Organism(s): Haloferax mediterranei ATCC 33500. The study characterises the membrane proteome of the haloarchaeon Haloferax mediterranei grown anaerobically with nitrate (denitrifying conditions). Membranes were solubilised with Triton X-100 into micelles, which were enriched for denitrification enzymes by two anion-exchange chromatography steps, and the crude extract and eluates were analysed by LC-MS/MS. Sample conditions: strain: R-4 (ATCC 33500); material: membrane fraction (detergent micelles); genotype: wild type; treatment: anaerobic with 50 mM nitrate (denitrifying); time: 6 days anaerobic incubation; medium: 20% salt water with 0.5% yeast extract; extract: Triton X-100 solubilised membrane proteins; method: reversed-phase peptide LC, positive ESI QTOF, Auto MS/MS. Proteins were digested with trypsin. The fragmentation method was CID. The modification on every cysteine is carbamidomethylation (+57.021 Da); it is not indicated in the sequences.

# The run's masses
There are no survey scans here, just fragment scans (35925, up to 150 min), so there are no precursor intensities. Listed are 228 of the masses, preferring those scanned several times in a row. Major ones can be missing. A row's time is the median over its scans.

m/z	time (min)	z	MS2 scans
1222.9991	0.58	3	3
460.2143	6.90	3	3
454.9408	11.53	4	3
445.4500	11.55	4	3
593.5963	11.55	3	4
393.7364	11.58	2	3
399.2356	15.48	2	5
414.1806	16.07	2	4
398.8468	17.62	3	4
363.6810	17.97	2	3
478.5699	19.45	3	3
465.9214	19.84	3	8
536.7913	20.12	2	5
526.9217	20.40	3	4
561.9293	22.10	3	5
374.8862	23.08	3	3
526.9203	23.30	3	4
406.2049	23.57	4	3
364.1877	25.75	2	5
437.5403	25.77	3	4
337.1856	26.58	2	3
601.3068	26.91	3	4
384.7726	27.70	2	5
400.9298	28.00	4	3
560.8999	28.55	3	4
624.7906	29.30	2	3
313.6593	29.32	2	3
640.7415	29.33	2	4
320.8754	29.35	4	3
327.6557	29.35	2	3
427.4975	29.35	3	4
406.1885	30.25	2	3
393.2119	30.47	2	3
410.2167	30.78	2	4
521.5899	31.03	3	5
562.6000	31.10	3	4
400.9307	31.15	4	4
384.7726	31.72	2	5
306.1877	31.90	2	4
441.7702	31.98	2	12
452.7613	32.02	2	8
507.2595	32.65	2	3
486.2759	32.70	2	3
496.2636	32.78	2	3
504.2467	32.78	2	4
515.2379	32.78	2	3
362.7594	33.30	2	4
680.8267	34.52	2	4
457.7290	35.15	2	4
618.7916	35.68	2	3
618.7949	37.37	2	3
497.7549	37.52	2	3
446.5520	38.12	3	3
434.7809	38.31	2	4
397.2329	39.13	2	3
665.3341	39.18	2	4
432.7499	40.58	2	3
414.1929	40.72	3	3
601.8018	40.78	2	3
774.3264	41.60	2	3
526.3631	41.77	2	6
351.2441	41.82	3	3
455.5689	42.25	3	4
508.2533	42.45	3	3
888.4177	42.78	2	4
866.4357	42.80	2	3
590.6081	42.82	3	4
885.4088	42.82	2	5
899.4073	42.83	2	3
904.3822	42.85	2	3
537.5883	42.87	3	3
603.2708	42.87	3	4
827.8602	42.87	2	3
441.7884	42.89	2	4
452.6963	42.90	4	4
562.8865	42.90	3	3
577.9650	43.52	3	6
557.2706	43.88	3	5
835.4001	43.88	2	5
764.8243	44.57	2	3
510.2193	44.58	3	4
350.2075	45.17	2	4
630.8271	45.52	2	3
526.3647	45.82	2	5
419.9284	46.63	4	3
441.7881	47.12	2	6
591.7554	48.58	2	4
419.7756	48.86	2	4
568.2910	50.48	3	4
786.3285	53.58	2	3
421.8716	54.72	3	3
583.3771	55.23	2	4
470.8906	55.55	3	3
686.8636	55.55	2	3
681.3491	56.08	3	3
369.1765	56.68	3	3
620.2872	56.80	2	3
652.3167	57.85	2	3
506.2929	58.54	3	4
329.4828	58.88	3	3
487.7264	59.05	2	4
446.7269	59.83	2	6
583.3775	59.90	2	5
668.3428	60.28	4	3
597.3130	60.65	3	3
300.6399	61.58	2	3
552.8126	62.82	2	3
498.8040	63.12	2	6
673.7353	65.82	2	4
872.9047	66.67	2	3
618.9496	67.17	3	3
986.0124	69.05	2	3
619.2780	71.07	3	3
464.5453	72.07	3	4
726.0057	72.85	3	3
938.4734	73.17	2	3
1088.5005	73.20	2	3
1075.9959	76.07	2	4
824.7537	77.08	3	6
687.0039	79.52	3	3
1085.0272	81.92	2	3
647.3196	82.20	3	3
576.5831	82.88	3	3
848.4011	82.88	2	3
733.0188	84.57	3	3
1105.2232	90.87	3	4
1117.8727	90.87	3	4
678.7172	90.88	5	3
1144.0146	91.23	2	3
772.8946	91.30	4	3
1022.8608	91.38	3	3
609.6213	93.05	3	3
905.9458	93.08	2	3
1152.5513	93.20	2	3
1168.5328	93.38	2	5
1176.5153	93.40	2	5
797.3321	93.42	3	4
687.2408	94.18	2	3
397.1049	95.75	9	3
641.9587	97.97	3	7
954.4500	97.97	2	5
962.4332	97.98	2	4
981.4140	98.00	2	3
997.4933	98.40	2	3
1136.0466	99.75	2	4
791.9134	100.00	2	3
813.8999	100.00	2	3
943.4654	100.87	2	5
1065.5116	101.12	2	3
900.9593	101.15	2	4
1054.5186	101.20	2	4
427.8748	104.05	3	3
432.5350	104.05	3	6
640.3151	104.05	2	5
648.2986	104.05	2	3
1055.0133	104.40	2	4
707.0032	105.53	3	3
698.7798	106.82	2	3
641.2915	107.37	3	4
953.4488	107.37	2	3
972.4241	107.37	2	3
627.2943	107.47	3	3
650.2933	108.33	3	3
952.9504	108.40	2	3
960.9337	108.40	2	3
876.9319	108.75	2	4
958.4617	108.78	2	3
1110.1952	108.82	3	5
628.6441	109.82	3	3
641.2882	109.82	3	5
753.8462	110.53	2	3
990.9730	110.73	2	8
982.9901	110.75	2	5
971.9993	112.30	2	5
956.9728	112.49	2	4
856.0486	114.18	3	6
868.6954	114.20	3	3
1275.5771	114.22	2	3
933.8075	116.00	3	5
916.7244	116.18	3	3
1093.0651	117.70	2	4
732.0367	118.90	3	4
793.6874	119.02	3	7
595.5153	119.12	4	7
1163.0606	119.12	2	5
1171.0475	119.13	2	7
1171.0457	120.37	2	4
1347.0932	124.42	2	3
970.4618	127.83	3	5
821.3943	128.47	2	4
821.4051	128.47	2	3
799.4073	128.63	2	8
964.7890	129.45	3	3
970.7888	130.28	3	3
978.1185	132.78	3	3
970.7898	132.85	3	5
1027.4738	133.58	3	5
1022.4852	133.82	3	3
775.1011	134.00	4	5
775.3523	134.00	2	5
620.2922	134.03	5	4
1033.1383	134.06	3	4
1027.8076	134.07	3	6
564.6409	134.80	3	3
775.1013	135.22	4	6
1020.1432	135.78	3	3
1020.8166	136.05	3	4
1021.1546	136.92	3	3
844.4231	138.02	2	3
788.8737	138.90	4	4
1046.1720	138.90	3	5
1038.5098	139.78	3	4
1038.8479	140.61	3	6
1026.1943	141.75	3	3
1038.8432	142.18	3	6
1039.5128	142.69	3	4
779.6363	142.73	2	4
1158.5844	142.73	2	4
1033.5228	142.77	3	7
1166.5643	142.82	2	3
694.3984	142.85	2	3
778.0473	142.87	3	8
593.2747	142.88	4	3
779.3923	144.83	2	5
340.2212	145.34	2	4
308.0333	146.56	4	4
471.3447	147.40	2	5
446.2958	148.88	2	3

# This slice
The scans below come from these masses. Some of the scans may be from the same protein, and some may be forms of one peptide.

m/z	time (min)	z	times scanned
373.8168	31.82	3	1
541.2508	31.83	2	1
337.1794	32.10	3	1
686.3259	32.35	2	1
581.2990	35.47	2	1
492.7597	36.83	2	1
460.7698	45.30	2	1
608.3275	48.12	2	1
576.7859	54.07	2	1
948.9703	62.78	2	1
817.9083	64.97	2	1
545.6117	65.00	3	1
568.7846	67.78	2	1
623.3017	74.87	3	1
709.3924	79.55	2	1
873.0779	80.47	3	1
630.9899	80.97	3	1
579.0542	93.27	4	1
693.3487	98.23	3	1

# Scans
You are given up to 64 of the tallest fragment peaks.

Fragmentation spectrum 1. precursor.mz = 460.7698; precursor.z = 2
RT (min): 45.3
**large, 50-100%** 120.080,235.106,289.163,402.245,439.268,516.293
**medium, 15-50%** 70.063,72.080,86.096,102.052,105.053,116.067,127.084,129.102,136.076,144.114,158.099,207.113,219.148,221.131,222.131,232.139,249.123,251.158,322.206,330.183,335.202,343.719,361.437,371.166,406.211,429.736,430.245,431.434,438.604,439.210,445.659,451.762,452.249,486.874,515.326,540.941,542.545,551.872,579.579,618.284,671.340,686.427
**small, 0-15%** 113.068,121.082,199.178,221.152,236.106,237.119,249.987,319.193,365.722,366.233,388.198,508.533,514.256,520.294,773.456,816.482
Identified fragments: y2 +GR 232.139; y3 +G 289.163; y4 +L 402.245; y5 +L 515.326; y6 +K[Carbamyl] 686.427; y6(2+) 343.719; y7 +S 773.456; b2 +FS 235.106; b3 +K[Carbamyl] 406.211; y6-NH3(2+) 335.202; b3-H2O 388.198; a2 207.113; p-H2O(2+) 451.762; p-NH3(2+) 452.249; imm(L/I) 86.096; imm(F) 120.080; imm(F)+i 121.082
Suggested sequence: FSK[Carbamyl]LLGGR
Posterior probability: 90%
From: Alpha/beta fold hydrolase (mhpC, I3R766)

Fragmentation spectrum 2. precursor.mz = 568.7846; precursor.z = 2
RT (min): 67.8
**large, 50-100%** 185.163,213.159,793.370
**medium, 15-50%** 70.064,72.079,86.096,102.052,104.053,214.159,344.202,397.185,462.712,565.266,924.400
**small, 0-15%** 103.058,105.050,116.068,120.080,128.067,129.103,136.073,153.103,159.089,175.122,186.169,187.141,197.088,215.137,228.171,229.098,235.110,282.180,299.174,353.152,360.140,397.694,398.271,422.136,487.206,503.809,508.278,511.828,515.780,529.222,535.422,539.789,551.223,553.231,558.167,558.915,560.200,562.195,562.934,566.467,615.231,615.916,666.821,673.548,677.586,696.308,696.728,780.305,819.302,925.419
Identified fragments: y1 +R 175.122; y5 565.266; y6 +M 696.308; y7 +P 793.370; y7(2+) 397.185; y8 +M 924.400; y8(2+) 462.712; b2 +VI 213.159; b3 +M 344.202; a2 185.163; MP internal 229.098; MPM internal 360.140; imm(P) 70.064; imm(V) 72.079; imm(L/I) 86.096; imm(M) 104.053; imm(F) 120.080
Suggested sequence: VIMPMGFADR
Posterior probability: 99%
From: Alpha/beta fold hydrolase (mhpC, I3R766)

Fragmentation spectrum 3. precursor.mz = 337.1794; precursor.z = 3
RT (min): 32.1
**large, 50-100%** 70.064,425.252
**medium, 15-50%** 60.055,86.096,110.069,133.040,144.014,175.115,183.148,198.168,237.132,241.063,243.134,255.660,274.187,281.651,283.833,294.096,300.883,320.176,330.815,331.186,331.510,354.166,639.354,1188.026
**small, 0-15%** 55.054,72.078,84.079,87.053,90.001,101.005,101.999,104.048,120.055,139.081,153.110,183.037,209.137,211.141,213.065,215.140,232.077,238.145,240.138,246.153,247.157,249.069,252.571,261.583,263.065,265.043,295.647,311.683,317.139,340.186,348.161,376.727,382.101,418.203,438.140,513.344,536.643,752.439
Identified fragments: y2 +VR 274.187; y4(2+) +VH 255.660; y5 +E 639.354; y5(2+) 320.176; y6 +L 752.439; y6(2+) 376.727; y7(2+) +P 425.252; y7(3+) 283.833; b7(2+) 418.203; a1 133.040; p-NH3(3+) 331.510; PLE internal 340.186; imm(P) 70.064; imm(V) 72.078; imm(L/I) 86.096; imm(H) 110.069
Suggested sequence: CPLEVHVR
Posterior probability: 99%
From: Dimethyl sulfoxide reductase (dmsA, I3R6N6)

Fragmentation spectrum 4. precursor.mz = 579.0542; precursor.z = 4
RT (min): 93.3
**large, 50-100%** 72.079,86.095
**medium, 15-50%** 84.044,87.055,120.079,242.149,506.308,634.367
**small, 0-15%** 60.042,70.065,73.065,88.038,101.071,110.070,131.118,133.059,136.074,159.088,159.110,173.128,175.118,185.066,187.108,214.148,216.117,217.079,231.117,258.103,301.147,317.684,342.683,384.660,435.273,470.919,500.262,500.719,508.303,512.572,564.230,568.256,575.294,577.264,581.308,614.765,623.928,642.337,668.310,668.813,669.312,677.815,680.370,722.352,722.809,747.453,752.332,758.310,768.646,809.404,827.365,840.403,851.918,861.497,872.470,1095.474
Identified fragments: y1 +R 175.118; y3 +LF 435.273; y4 +A 506.308; y5 +Q 634.367; y5(2+) 317.684; y6 +L 747.453; y7 +N 861.497; b2 +IQ 242.149; b11(2+) 577.264; b16(2+) 840.403; y12-NH3(2+) 680.370; b11-H2O(2+) 568.256; b13-H2O(2+) 668.310; b13-NH3(2+) 668.813; SV internal 187.108; imm(V) 72.079; imm(Q-NH3) 84.044; imm(L/I) 86.095; imm(N) 87.055; imm(D) 88.038; imm(Q) 101.071; imm(H) 110.070; imm(F) 120.079; b13-NH3(2+)+i 669.312
Suggested sequence: IQTDADVHGDTISVNLQALFR
Posterior probability: 90%
From: Uncharacterized protein (HFX_5226, I3R9Z8)

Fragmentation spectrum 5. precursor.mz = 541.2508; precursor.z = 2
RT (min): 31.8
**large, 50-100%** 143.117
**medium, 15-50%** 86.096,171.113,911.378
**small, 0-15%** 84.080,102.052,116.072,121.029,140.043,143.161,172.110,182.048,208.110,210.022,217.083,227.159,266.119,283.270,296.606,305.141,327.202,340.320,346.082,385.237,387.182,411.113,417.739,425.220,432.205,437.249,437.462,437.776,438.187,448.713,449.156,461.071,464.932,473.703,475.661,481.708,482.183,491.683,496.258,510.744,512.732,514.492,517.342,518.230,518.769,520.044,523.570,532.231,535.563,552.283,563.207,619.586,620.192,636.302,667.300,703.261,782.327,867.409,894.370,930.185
Identified fragments: y3 +YVR 437.249; y4 +D 552.283; y5 +D 667.300; y6 +D 782.327; y7 +E 911.378; y8(2+) +I 512.732; b2 +GI 171.113; a2 143.117; p-H2O(2+) 532.231; imm(L/I) 86.096
Suggested sequence: GIEDDDYVR
Posterior probability: 90%
From: Dimethyl sulfoxide reductase (dmsA, I3R6N6)

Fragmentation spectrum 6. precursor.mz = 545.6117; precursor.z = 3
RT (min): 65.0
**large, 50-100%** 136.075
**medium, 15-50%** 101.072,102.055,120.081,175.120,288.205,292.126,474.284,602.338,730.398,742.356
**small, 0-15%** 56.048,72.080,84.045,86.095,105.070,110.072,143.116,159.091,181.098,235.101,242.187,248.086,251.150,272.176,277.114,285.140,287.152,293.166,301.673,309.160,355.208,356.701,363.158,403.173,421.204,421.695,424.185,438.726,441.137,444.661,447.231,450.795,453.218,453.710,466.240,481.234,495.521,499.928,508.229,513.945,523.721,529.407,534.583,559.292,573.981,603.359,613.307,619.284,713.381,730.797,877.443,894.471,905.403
Identified fragments: y1 +R 175.120; y2 +I 288.205; y3 +W 474.284; y4 +Q 602.338; y4(2+) 301.673; y5 +Q 730.398; y6(2+) +Y 447.231; b2 +LH 251.150; b4 +SQ 466.240; b5 +F 613.307; b6 +E 742.356; b7 +Y 905.403; b7(2+) 453.218; y4-NH3(2+) 293.166; y5-NH3 713.381; y6-NH3(2+) 438.726; b8-H2O(2+) 508.229; YQ internal 292.126; imm(E-H2O) 84.045; imm(L/I) 86.095; imm(Q) 101.072; imm(E) 102.055; imm(H) 110.072; imm(F) 120.081; imm(Y) 136.075; imm(W) 159.091
Suggested sequence: LHSQFEYQQWIR
Posterior probability: 99%
From: Dimethyl sulfoxide reductase (dmsA, I3R6N6)

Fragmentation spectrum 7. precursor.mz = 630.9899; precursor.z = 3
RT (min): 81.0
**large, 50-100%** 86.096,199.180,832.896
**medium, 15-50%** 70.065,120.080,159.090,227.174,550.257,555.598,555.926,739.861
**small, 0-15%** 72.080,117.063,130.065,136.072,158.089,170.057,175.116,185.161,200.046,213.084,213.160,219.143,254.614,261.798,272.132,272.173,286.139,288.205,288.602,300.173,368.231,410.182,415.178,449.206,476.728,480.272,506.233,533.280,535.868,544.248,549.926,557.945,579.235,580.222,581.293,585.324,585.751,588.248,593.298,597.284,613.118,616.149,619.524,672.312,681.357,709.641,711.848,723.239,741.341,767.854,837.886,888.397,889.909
Identified fragments: y1 +R 175.116; y2 +L 288.205; y5 +PAE 585.324; y8(2+) +AFR 480.272; y10(2+) +DS 581.293; y13(2+) +GME 739.861; y14(2+) +W 832.896; y14(3+) 555.598; b2 +II 227.174; a2 199.180; imm(P) 70.065; imm(L/I) 86.096; imm(F) 120.080; imm(W) 159.090
Suggested sequence: IIWGMEDSAFRPAELR
Posterior probability: 90%
From: Alpha/beta fold hydrolase (mhpC, I3R766)

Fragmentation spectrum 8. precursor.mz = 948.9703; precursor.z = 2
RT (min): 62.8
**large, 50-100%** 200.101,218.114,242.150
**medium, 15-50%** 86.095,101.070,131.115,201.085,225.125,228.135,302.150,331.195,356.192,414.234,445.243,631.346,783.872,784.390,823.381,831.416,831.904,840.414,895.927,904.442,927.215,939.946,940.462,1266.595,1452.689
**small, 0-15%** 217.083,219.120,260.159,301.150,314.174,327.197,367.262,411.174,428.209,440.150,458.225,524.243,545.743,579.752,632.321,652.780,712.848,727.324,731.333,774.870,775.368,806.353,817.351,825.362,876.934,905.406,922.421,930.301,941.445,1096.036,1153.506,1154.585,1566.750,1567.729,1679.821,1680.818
Against scan 4, this peptide measures about 416.26 Da lighter. Shared peaks include scan 4's b2 and b16(2+). Moved by the same mass: that scan's y6 to 331.195 (y3 here), y7 to 445.243 (y4 here).
Identified fragments: y2 +QA 218.114; y3 +L 331.195; y4 +N 445.243; y6 +SV 631.346; y11 1154.585; b2 +IQ 242.150; b4 +TD 458.225; b11 1153.506; b12 +I 1266.595; b14 +SV 1452.689; b15 +N 1566.750; b15(2+) 783.872; b16 +L 1679.821; b16(2+) 840.414; b17(2+) +Q 904.442; y2-H2O 200.101; y2-NH3 201.085; y3-NH3 314.174; y4-NH3 428.209; b2-NH3 225.125; b15-H2O(2+) 774.870; b15-NH3(2+) 775.368; b16-H2O(2+) 831.416; b16-NH3(2+) 831.904; b17-NH3(2+) 895.927; p-NH3(2+) 940.462; TD internal 217.083; NL internal 228.135; SVN internal 301.150; NLQ internal 356.192; ISVN internal 414.234; imm(L/I) 86.095; imm(Q) 101.070; b16+i 1680.818
Suggested sequence: IQTDADVHGDTISVNLQA
Posterior probability: 99%
From: Uncharacterized protein (HFX_5226, I3R9Z8)

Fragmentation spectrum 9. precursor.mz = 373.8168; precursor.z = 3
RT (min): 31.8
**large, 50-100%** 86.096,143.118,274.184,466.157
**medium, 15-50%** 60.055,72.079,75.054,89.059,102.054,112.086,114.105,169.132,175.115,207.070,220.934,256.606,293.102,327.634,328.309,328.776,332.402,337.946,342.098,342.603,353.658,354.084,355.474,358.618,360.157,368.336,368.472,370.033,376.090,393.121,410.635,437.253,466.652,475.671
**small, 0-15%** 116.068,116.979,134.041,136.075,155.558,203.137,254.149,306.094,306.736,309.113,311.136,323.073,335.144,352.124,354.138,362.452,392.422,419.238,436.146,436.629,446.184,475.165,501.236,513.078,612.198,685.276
Identified fragments: y2 +VR 274.184; y3 +Y 437.253; y6(2+) +D[Cation:Ca]DD 410.635; y7(2+) +E 475.165; y3-H2O 419.238; y7-H2O(2+) 466.157; y7-NH3(2+) 466.652; a2 143.118; ED[Cation:Ca]DD internal 513.078; imm(V) 72.079; imm(L/I) 86.096; imm(E) 102.054; imm(R-NH3) 112.086; imm(Y) 136.075
Suggested sequence: GIEDDDYVR plus a calcium ion in place of two protons (+37.947 Da), site not determined
Posterior probability: 90%
From: Dimethyl sulfoxide reductase (dmsA, I3R6N6)

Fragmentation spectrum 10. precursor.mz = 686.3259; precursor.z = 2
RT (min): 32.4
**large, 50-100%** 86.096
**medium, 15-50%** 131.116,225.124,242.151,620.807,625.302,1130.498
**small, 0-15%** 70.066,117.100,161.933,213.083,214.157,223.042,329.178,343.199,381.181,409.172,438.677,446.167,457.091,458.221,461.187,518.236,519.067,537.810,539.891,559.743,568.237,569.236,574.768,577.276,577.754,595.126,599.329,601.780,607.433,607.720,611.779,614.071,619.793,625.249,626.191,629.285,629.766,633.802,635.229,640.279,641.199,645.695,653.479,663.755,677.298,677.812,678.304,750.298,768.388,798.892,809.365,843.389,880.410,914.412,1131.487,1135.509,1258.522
Against scan 8, the neutral mass is about 525.29 Da lighter. Recurring here: that scan's b2 and b4. Shifted by that mass: scan 8's y11 to 629.285 (y6 here).
Identified fragments: y6 629.285; y8 +DV 843.389; y9 +A 914.412; y11 +TD 1130.498; b2 +IQ 242.151; b3 +T 343.199; b4 +D 458.221; b8 880.410; b12(2+) 633.802; b2-NH3 225.124; b11-H2O 1135.509; a2 214.157; p-NH3(2+) 677.812; imm(L/I) 86.096
Suggested sequence: IQTDADVHGDTIS
Posterior probability: 99%
From: Uncharacterized protein (HFX_5226, I3R9Z8)

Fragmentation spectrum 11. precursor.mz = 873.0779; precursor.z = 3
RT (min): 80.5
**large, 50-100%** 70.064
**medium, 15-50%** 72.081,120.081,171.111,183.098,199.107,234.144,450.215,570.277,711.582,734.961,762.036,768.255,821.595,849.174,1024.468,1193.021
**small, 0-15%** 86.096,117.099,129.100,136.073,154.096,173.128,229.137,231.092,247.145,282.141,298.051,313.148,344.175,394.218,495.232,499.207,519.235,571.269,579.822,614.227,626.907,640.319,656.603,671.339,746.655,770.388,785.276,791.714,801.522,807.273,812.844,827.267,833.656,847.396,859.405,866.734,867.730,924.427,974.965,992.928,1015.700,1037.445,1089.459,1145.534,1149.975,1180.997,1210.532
Identified fragments: y2 +SK 234.144; y4 +TD 450.215; y9 1037.445; y9(2+) 519.235; y18(2+) 1024.468; y20(2+) +LE 1145.534; b2 +PT 199.107; b5 +ELE 570.277; b7 +TV 770.388; a2 171.111; imm(P) 70.064; imm(V) 72.081; imm(L/I) 86.096; imm(F) 120.081; imm(Y) 136.073
Suggested sequence: PTELETVQFSFSDVTGHEYTDSK
Posterior probability: 90%
From: Uncharacterized protein (HFX_5226, I3R9Z8)

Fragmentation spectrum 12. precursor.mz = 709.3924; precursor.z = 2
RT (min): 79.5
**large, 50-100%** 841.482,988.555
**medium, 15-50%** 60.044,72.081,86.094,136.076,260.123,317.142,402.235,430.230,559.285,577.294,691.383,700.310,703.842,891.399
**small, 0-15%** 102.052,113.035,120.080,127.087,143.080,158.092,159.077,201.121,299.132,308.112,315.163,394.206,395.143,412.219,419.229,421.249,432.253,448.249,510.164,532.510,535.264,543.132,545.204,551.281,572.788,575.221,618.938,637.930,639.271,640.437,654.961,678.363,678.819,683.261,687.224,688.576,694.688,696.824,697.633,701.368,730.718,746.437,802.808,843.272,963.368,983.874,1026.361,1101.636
Identified fragments: y4 432.253; y8 841.482; y8(2+) 421.249; y9 +F 988.555; y10 +I 1101.636; b2 +TG 159.077; b3 +T 260.123; b4 +G 317.142; b5 +I 430.230; b6 +F 577.294; y1-NH3 158.092; b4-H2O 299.132; b5-H2O 412.219; b6-H2O 559.285; a5 402.235; TGIF internal 419.229; imm(S) 60.044; imm(L/I) 86.094; imm(F) 120.080
Suggested sequence: TGTGIFPQAILGSR
Posterior probability: 90%
From: Alpha/beta fold hydrolase (mhpC, I3R766)

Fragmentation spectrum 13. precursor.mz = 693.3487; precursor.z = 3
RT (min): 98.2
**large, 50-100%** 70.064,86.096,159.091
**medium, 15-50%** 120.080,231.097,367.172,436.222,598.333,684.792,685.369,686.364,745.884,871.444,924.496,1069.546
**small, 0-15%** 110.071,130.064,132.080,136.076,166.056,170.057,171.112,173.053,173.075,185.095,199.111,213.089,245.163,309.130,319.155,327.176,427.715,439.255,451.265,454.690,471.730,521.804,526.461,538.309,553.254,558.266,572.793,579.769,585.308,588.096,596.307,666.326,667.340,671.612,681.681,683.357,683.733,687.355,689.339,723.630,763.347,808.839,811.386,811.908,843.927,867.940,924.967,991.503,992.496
Identified fragments: y3 +LYR 451.265; y4 +F 598.333; y5 +S 685.369; y6 +W 871.444; y6(2+) 436.222; y8 +PT 1069.546; y11(2+) +HGN 689.339; y12(2+) +L 745.884; y14(2+) +LM 867.940; y15(2+) +L 924.496; b2 +ET 231.097; y6-NH3(2+) 427.715; b2-H2O 213.089; b4-H2O 439.255; b9-H2O 991.503; b9-NH3 992.496; p-H2O(3+) 687.355; HGN internal 309.130; imm(P) 70.064; imm(L/I) 86.096; imm(H) 110.071; imm(F) 120.080; imm(Y) 136.076; imm(W) 159.091
Suggested sequence: ETLLMLHGNPTWSFLYR
Posterior probability: 90%
From: Alpha/beta fold hydrolase (mhpC, I3R766)

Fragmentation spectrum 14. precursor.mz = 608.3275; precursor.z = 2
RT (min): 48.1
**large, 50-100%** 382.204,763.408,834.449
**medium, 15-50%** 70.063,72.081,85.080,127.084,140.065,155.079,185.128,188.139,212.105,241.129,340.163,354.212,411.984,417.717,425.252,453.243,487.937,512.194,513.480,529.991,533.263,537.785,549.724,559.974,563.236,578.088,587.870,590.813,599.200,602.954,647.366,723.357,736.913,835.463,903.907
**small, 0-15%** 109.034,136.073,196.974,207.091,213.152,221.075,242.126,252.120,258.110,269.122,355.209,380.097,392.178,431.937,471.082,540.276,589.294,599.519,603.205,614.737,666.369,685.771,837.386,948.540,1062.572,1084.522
Identified fragments: y6 666.369; y7 +P 763.408; y8 +A 834.449; b2 +GP 155.079; b3 +G 212.105; b4 +G 269.122; b5 +I 382.204; b6 +A 453.243; a4 241.129; a5 354.212; a6 425.252; PSYAIG internal 589.294; imm(P) 70.063; imm(Y) 136.073
Suggested sequence: GPGGIAPSYAIGR
Posterior probability: 99%
From: Dimethyl sulfoxide reductase (dmsA, I3R6N6)

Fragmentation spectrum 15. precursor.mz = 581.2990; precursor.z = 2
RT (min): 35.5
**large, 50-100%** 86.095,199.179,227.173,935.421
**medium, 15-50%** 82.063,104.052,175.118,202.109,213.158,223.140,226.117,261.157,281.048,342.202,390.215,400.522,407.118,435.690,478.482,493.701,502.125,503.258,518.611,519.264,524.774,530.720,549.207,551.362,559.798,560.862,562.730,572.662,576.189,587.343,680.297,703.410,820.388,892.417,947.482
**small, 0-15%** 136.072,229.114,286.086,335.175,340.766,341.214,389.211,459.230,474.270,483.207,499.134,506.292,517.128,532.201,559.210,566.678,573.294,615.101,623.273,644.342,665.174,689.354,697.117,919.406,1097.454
Identified fragments: y3 +GGK 261.157; y4 +Q 389.211; y6 +K[Carbamyl]E 689.354; y7 +M 820.388; y8 +D 935.421; b2 +LL 227.173; b3 +D 342.202; b5 +MK[Carbamyl] 644.342; a2 199.179; imm(L/I) 86.095; imm(M) 104.052
Suggested sequence: LLDMK[Carbamyl]EQGGK
Posterior probability: 90%
From: Dimethyl sulfoxide reductase (dmsA, I3R6N6)

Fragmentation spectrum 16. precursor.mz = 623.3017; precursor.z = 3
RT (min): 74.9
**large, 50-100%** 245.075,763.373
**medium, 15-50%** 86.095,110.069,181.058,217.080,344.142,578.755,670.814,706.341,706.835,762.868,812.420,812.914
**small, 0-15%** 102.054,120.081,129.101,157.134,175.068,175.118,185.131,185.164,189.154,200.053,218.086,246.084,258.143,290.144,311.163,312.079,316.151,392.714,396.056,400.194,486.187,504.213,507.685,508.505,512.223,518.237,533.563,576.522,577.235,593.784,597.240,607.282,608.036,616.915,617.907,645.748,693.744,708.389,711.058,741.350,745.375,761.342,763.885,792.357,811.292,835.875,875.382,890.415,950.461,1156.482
Identified fragments: y1 +R 175.118; y2 +D 290.144; y7 890.415; y9 +HE 1156.482; y9(2+) 578.755; y11(2+) +AI 670.814; y12(2+) +A 706.341; y13(2+) +I 762.868; y14(2+) +V 812.420; b2 +DE 245.075; b3 +V 344.142; a2 217.080; a3 316.151; imm(L/I) 86.095; imm(E) 102.054; imm(H) 110.069; y13(2+)+i 763.373
Suggested sequence: DEVIAAIHEEADWVDR
Posterior probability: 99%
From: Alpha/beta fold hydrolase (mhpC, I3R766)

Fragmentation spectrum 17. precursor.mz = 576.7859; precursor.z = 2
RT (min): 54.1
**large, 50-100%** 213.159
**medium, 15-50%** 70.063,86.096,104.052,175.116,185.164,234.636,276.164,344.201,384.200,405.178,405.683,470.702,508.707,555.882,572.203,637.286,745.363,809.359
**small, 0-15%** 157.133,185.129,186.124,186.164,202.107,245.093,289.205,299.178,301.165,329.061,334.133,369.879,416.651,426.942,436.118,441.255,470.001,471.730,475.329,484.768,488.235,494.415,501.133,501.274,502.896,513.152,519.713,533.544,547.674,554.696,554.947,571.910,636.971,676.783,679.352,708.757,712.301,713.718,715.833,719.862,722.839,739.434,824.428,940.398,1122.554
Compared with scan 2, the neutral mass is about 16.00 Da heavier. Shared peaks include scan 2's b2, b3 and y1. Moved by the same mass, divided by the ion's charge: scan 2's y6 to 712.301, y7 to 809.359, y7(2+) to 405.178, y8 to 940.398, y8(2+) to 470.702.
Identified fragments: y1 +R 175.116; y6 712.301; y7 +P 809.359; y7(2+) 405.178; y8 +M 940.398; y8(2+) 470.702; b2 +VI 213.159; b3 +M 344.201; b4 +P 441.255; y7-CH4SO 745.363; a2 185.164; imm(P) 70.063; imm(L/I) 86.096; imm(M) 104.052
Suggested sequence: VIMPM[Oxidation]GFADR
Posterior probability: 85%
Other candidates: something unlisted, probability 15%
From: Alpha/beta fold hydrolase (mhpC, I3R766)

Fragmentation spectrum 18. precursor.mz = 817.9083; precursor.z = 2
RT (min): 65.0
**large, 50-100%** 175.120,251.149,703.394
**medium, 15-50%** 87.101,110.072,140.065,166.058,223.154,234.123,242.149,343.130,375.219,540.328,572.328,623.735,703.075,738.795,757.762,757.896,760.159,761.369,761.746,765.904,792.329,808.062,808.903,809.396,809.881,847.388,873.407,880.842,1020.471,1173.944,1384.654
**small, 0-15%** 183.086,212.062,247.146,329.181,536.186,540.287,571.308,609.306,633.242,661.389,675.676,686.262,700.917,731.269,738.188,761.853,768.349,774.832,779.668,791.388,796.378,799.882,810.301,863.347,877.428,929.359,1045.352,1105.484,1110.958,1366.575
Identified fragments: y1 +R 175.120; y10 1384.654; y11(2+) +H 761.369; b2 +LH 251.149; a2 223.154; p-H2O(2+) 808.903; p-NH3(2+) 809.396; imm(H) 110.072
Suggested sequence: LHSQFEYQQWIR
Posterior probability: 90%
From: Dimethyl sulfoxide reductase (dmsA, I3R6N6)

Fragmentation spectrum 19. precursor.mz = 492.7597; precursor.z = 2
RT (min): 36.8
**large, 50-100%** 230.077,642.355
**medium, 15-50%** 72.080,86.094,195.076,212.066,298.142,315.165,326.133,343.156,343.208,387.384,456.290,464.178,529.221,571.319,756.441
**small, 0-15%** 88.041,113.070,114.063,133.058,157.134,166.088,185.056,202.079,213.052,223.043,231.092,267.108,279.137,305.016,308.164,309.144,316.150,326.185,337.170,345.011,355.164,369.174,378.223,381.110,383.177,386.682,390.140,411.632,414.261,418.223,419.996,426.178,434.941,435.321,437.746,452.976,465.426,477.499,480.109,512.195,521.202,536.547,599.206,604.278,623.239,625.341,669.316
Identified fragments: y3 +PAR 343.208; y4 +I 456.290; y5 +D 571.319; y6 +A 642.355; y7(2+) +I 378.223; b2 +DN 230.077; b3 +I 343.156; b5 +AD 529.221; y3-NH3 326.185; y6-NH3 625.341; b2-H2O 212.066; b2-NH3 213.052; b3-NH3 326.133; b5-NH3 512.195; a1 88.041; a2 202.079; a3 315.165; imm(L/I) 86.094
Suggested sequence: DNIADIPAR
Posterior probability: 99%
From: Alpha/beta fold hydrolase (mhpC, I3R766)

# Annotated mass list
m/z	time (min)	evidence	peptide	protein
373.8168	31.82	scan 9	GIEDDDYVR with a calcium ion in place of two protons (+37.947 Da); the site is not settled	dmsA
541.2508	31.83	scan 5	GIEDDDYVR	dmsA
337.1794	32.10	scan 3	CPLEVHVR	dmsA
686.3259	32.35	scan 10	IQTDADVHGDTIS	Uncharacterized protein (I3R9Z8)
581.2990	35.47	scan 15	LLDMK[Carbamyl]EQGGK	dmsA
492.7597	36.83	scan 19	DNIADIPAR	mhpC
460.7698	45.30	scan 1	FSK[Carbamyl]LLGGR	mhpC
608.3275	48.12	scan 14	GPGGIAPSYAIGR	dmsA
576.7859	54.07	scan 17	VIMPM[Oxidation]GFADR	mhpC
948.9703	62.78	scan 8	IQTDADVHGDTISVNLQA	Uncharacterized protein (I3R9Z8)
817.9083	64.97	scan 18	LHSQFEYQQWIR	dmsA
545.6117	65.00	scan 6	LHSQFEYQQWIR	dmsA
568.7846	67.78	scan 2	VIMPMGFADR	mhpC
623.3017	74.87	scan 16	DEVIAAIHEEADWVDR	mhpC
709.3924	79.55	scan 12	TGTGIFPQAILGSR	mhpC
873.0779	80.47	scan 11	PTELETVQFSFSDVTGHEYTDSK	Uncharacterized protein (I3R9Z8)
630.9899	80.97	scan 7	IIWGMEDSAFRPAELR	mhpC
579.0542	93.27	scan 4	IQTDADVHGDTISVNLQALFR	Uncharacterized protein (I3R9Z8)
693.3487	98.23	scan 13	ETLLMLHGNPTWSFLYR	mhpC

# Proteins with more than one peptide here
- Scans 1, 2, 7, 12, 13, 16, 17 and 19: 7 peptides of Alpha/beta fold hydrolase (mhpC, I3R766). These scans cover residues 10-25, 55-71, 168-175, 190-199, 219-232 and 243-267 of its 307 residues.
- Scans 3, 5, 6, 9, 14, 15 and 18: 5 peptides of Dimethyl sulfoxide reductase (dmsA, I3R6N6). These scans cover residues 71-78, 252-261, 415-427, 698-709 and 728-736 of its 829 residues.
- Scans 4, 8, 10 and 11: 4 peptides of Uncharacterized protein (HFX_5226, I3R9Z8). These scans cover residues 2-24 and 58-78 of its 101 residues.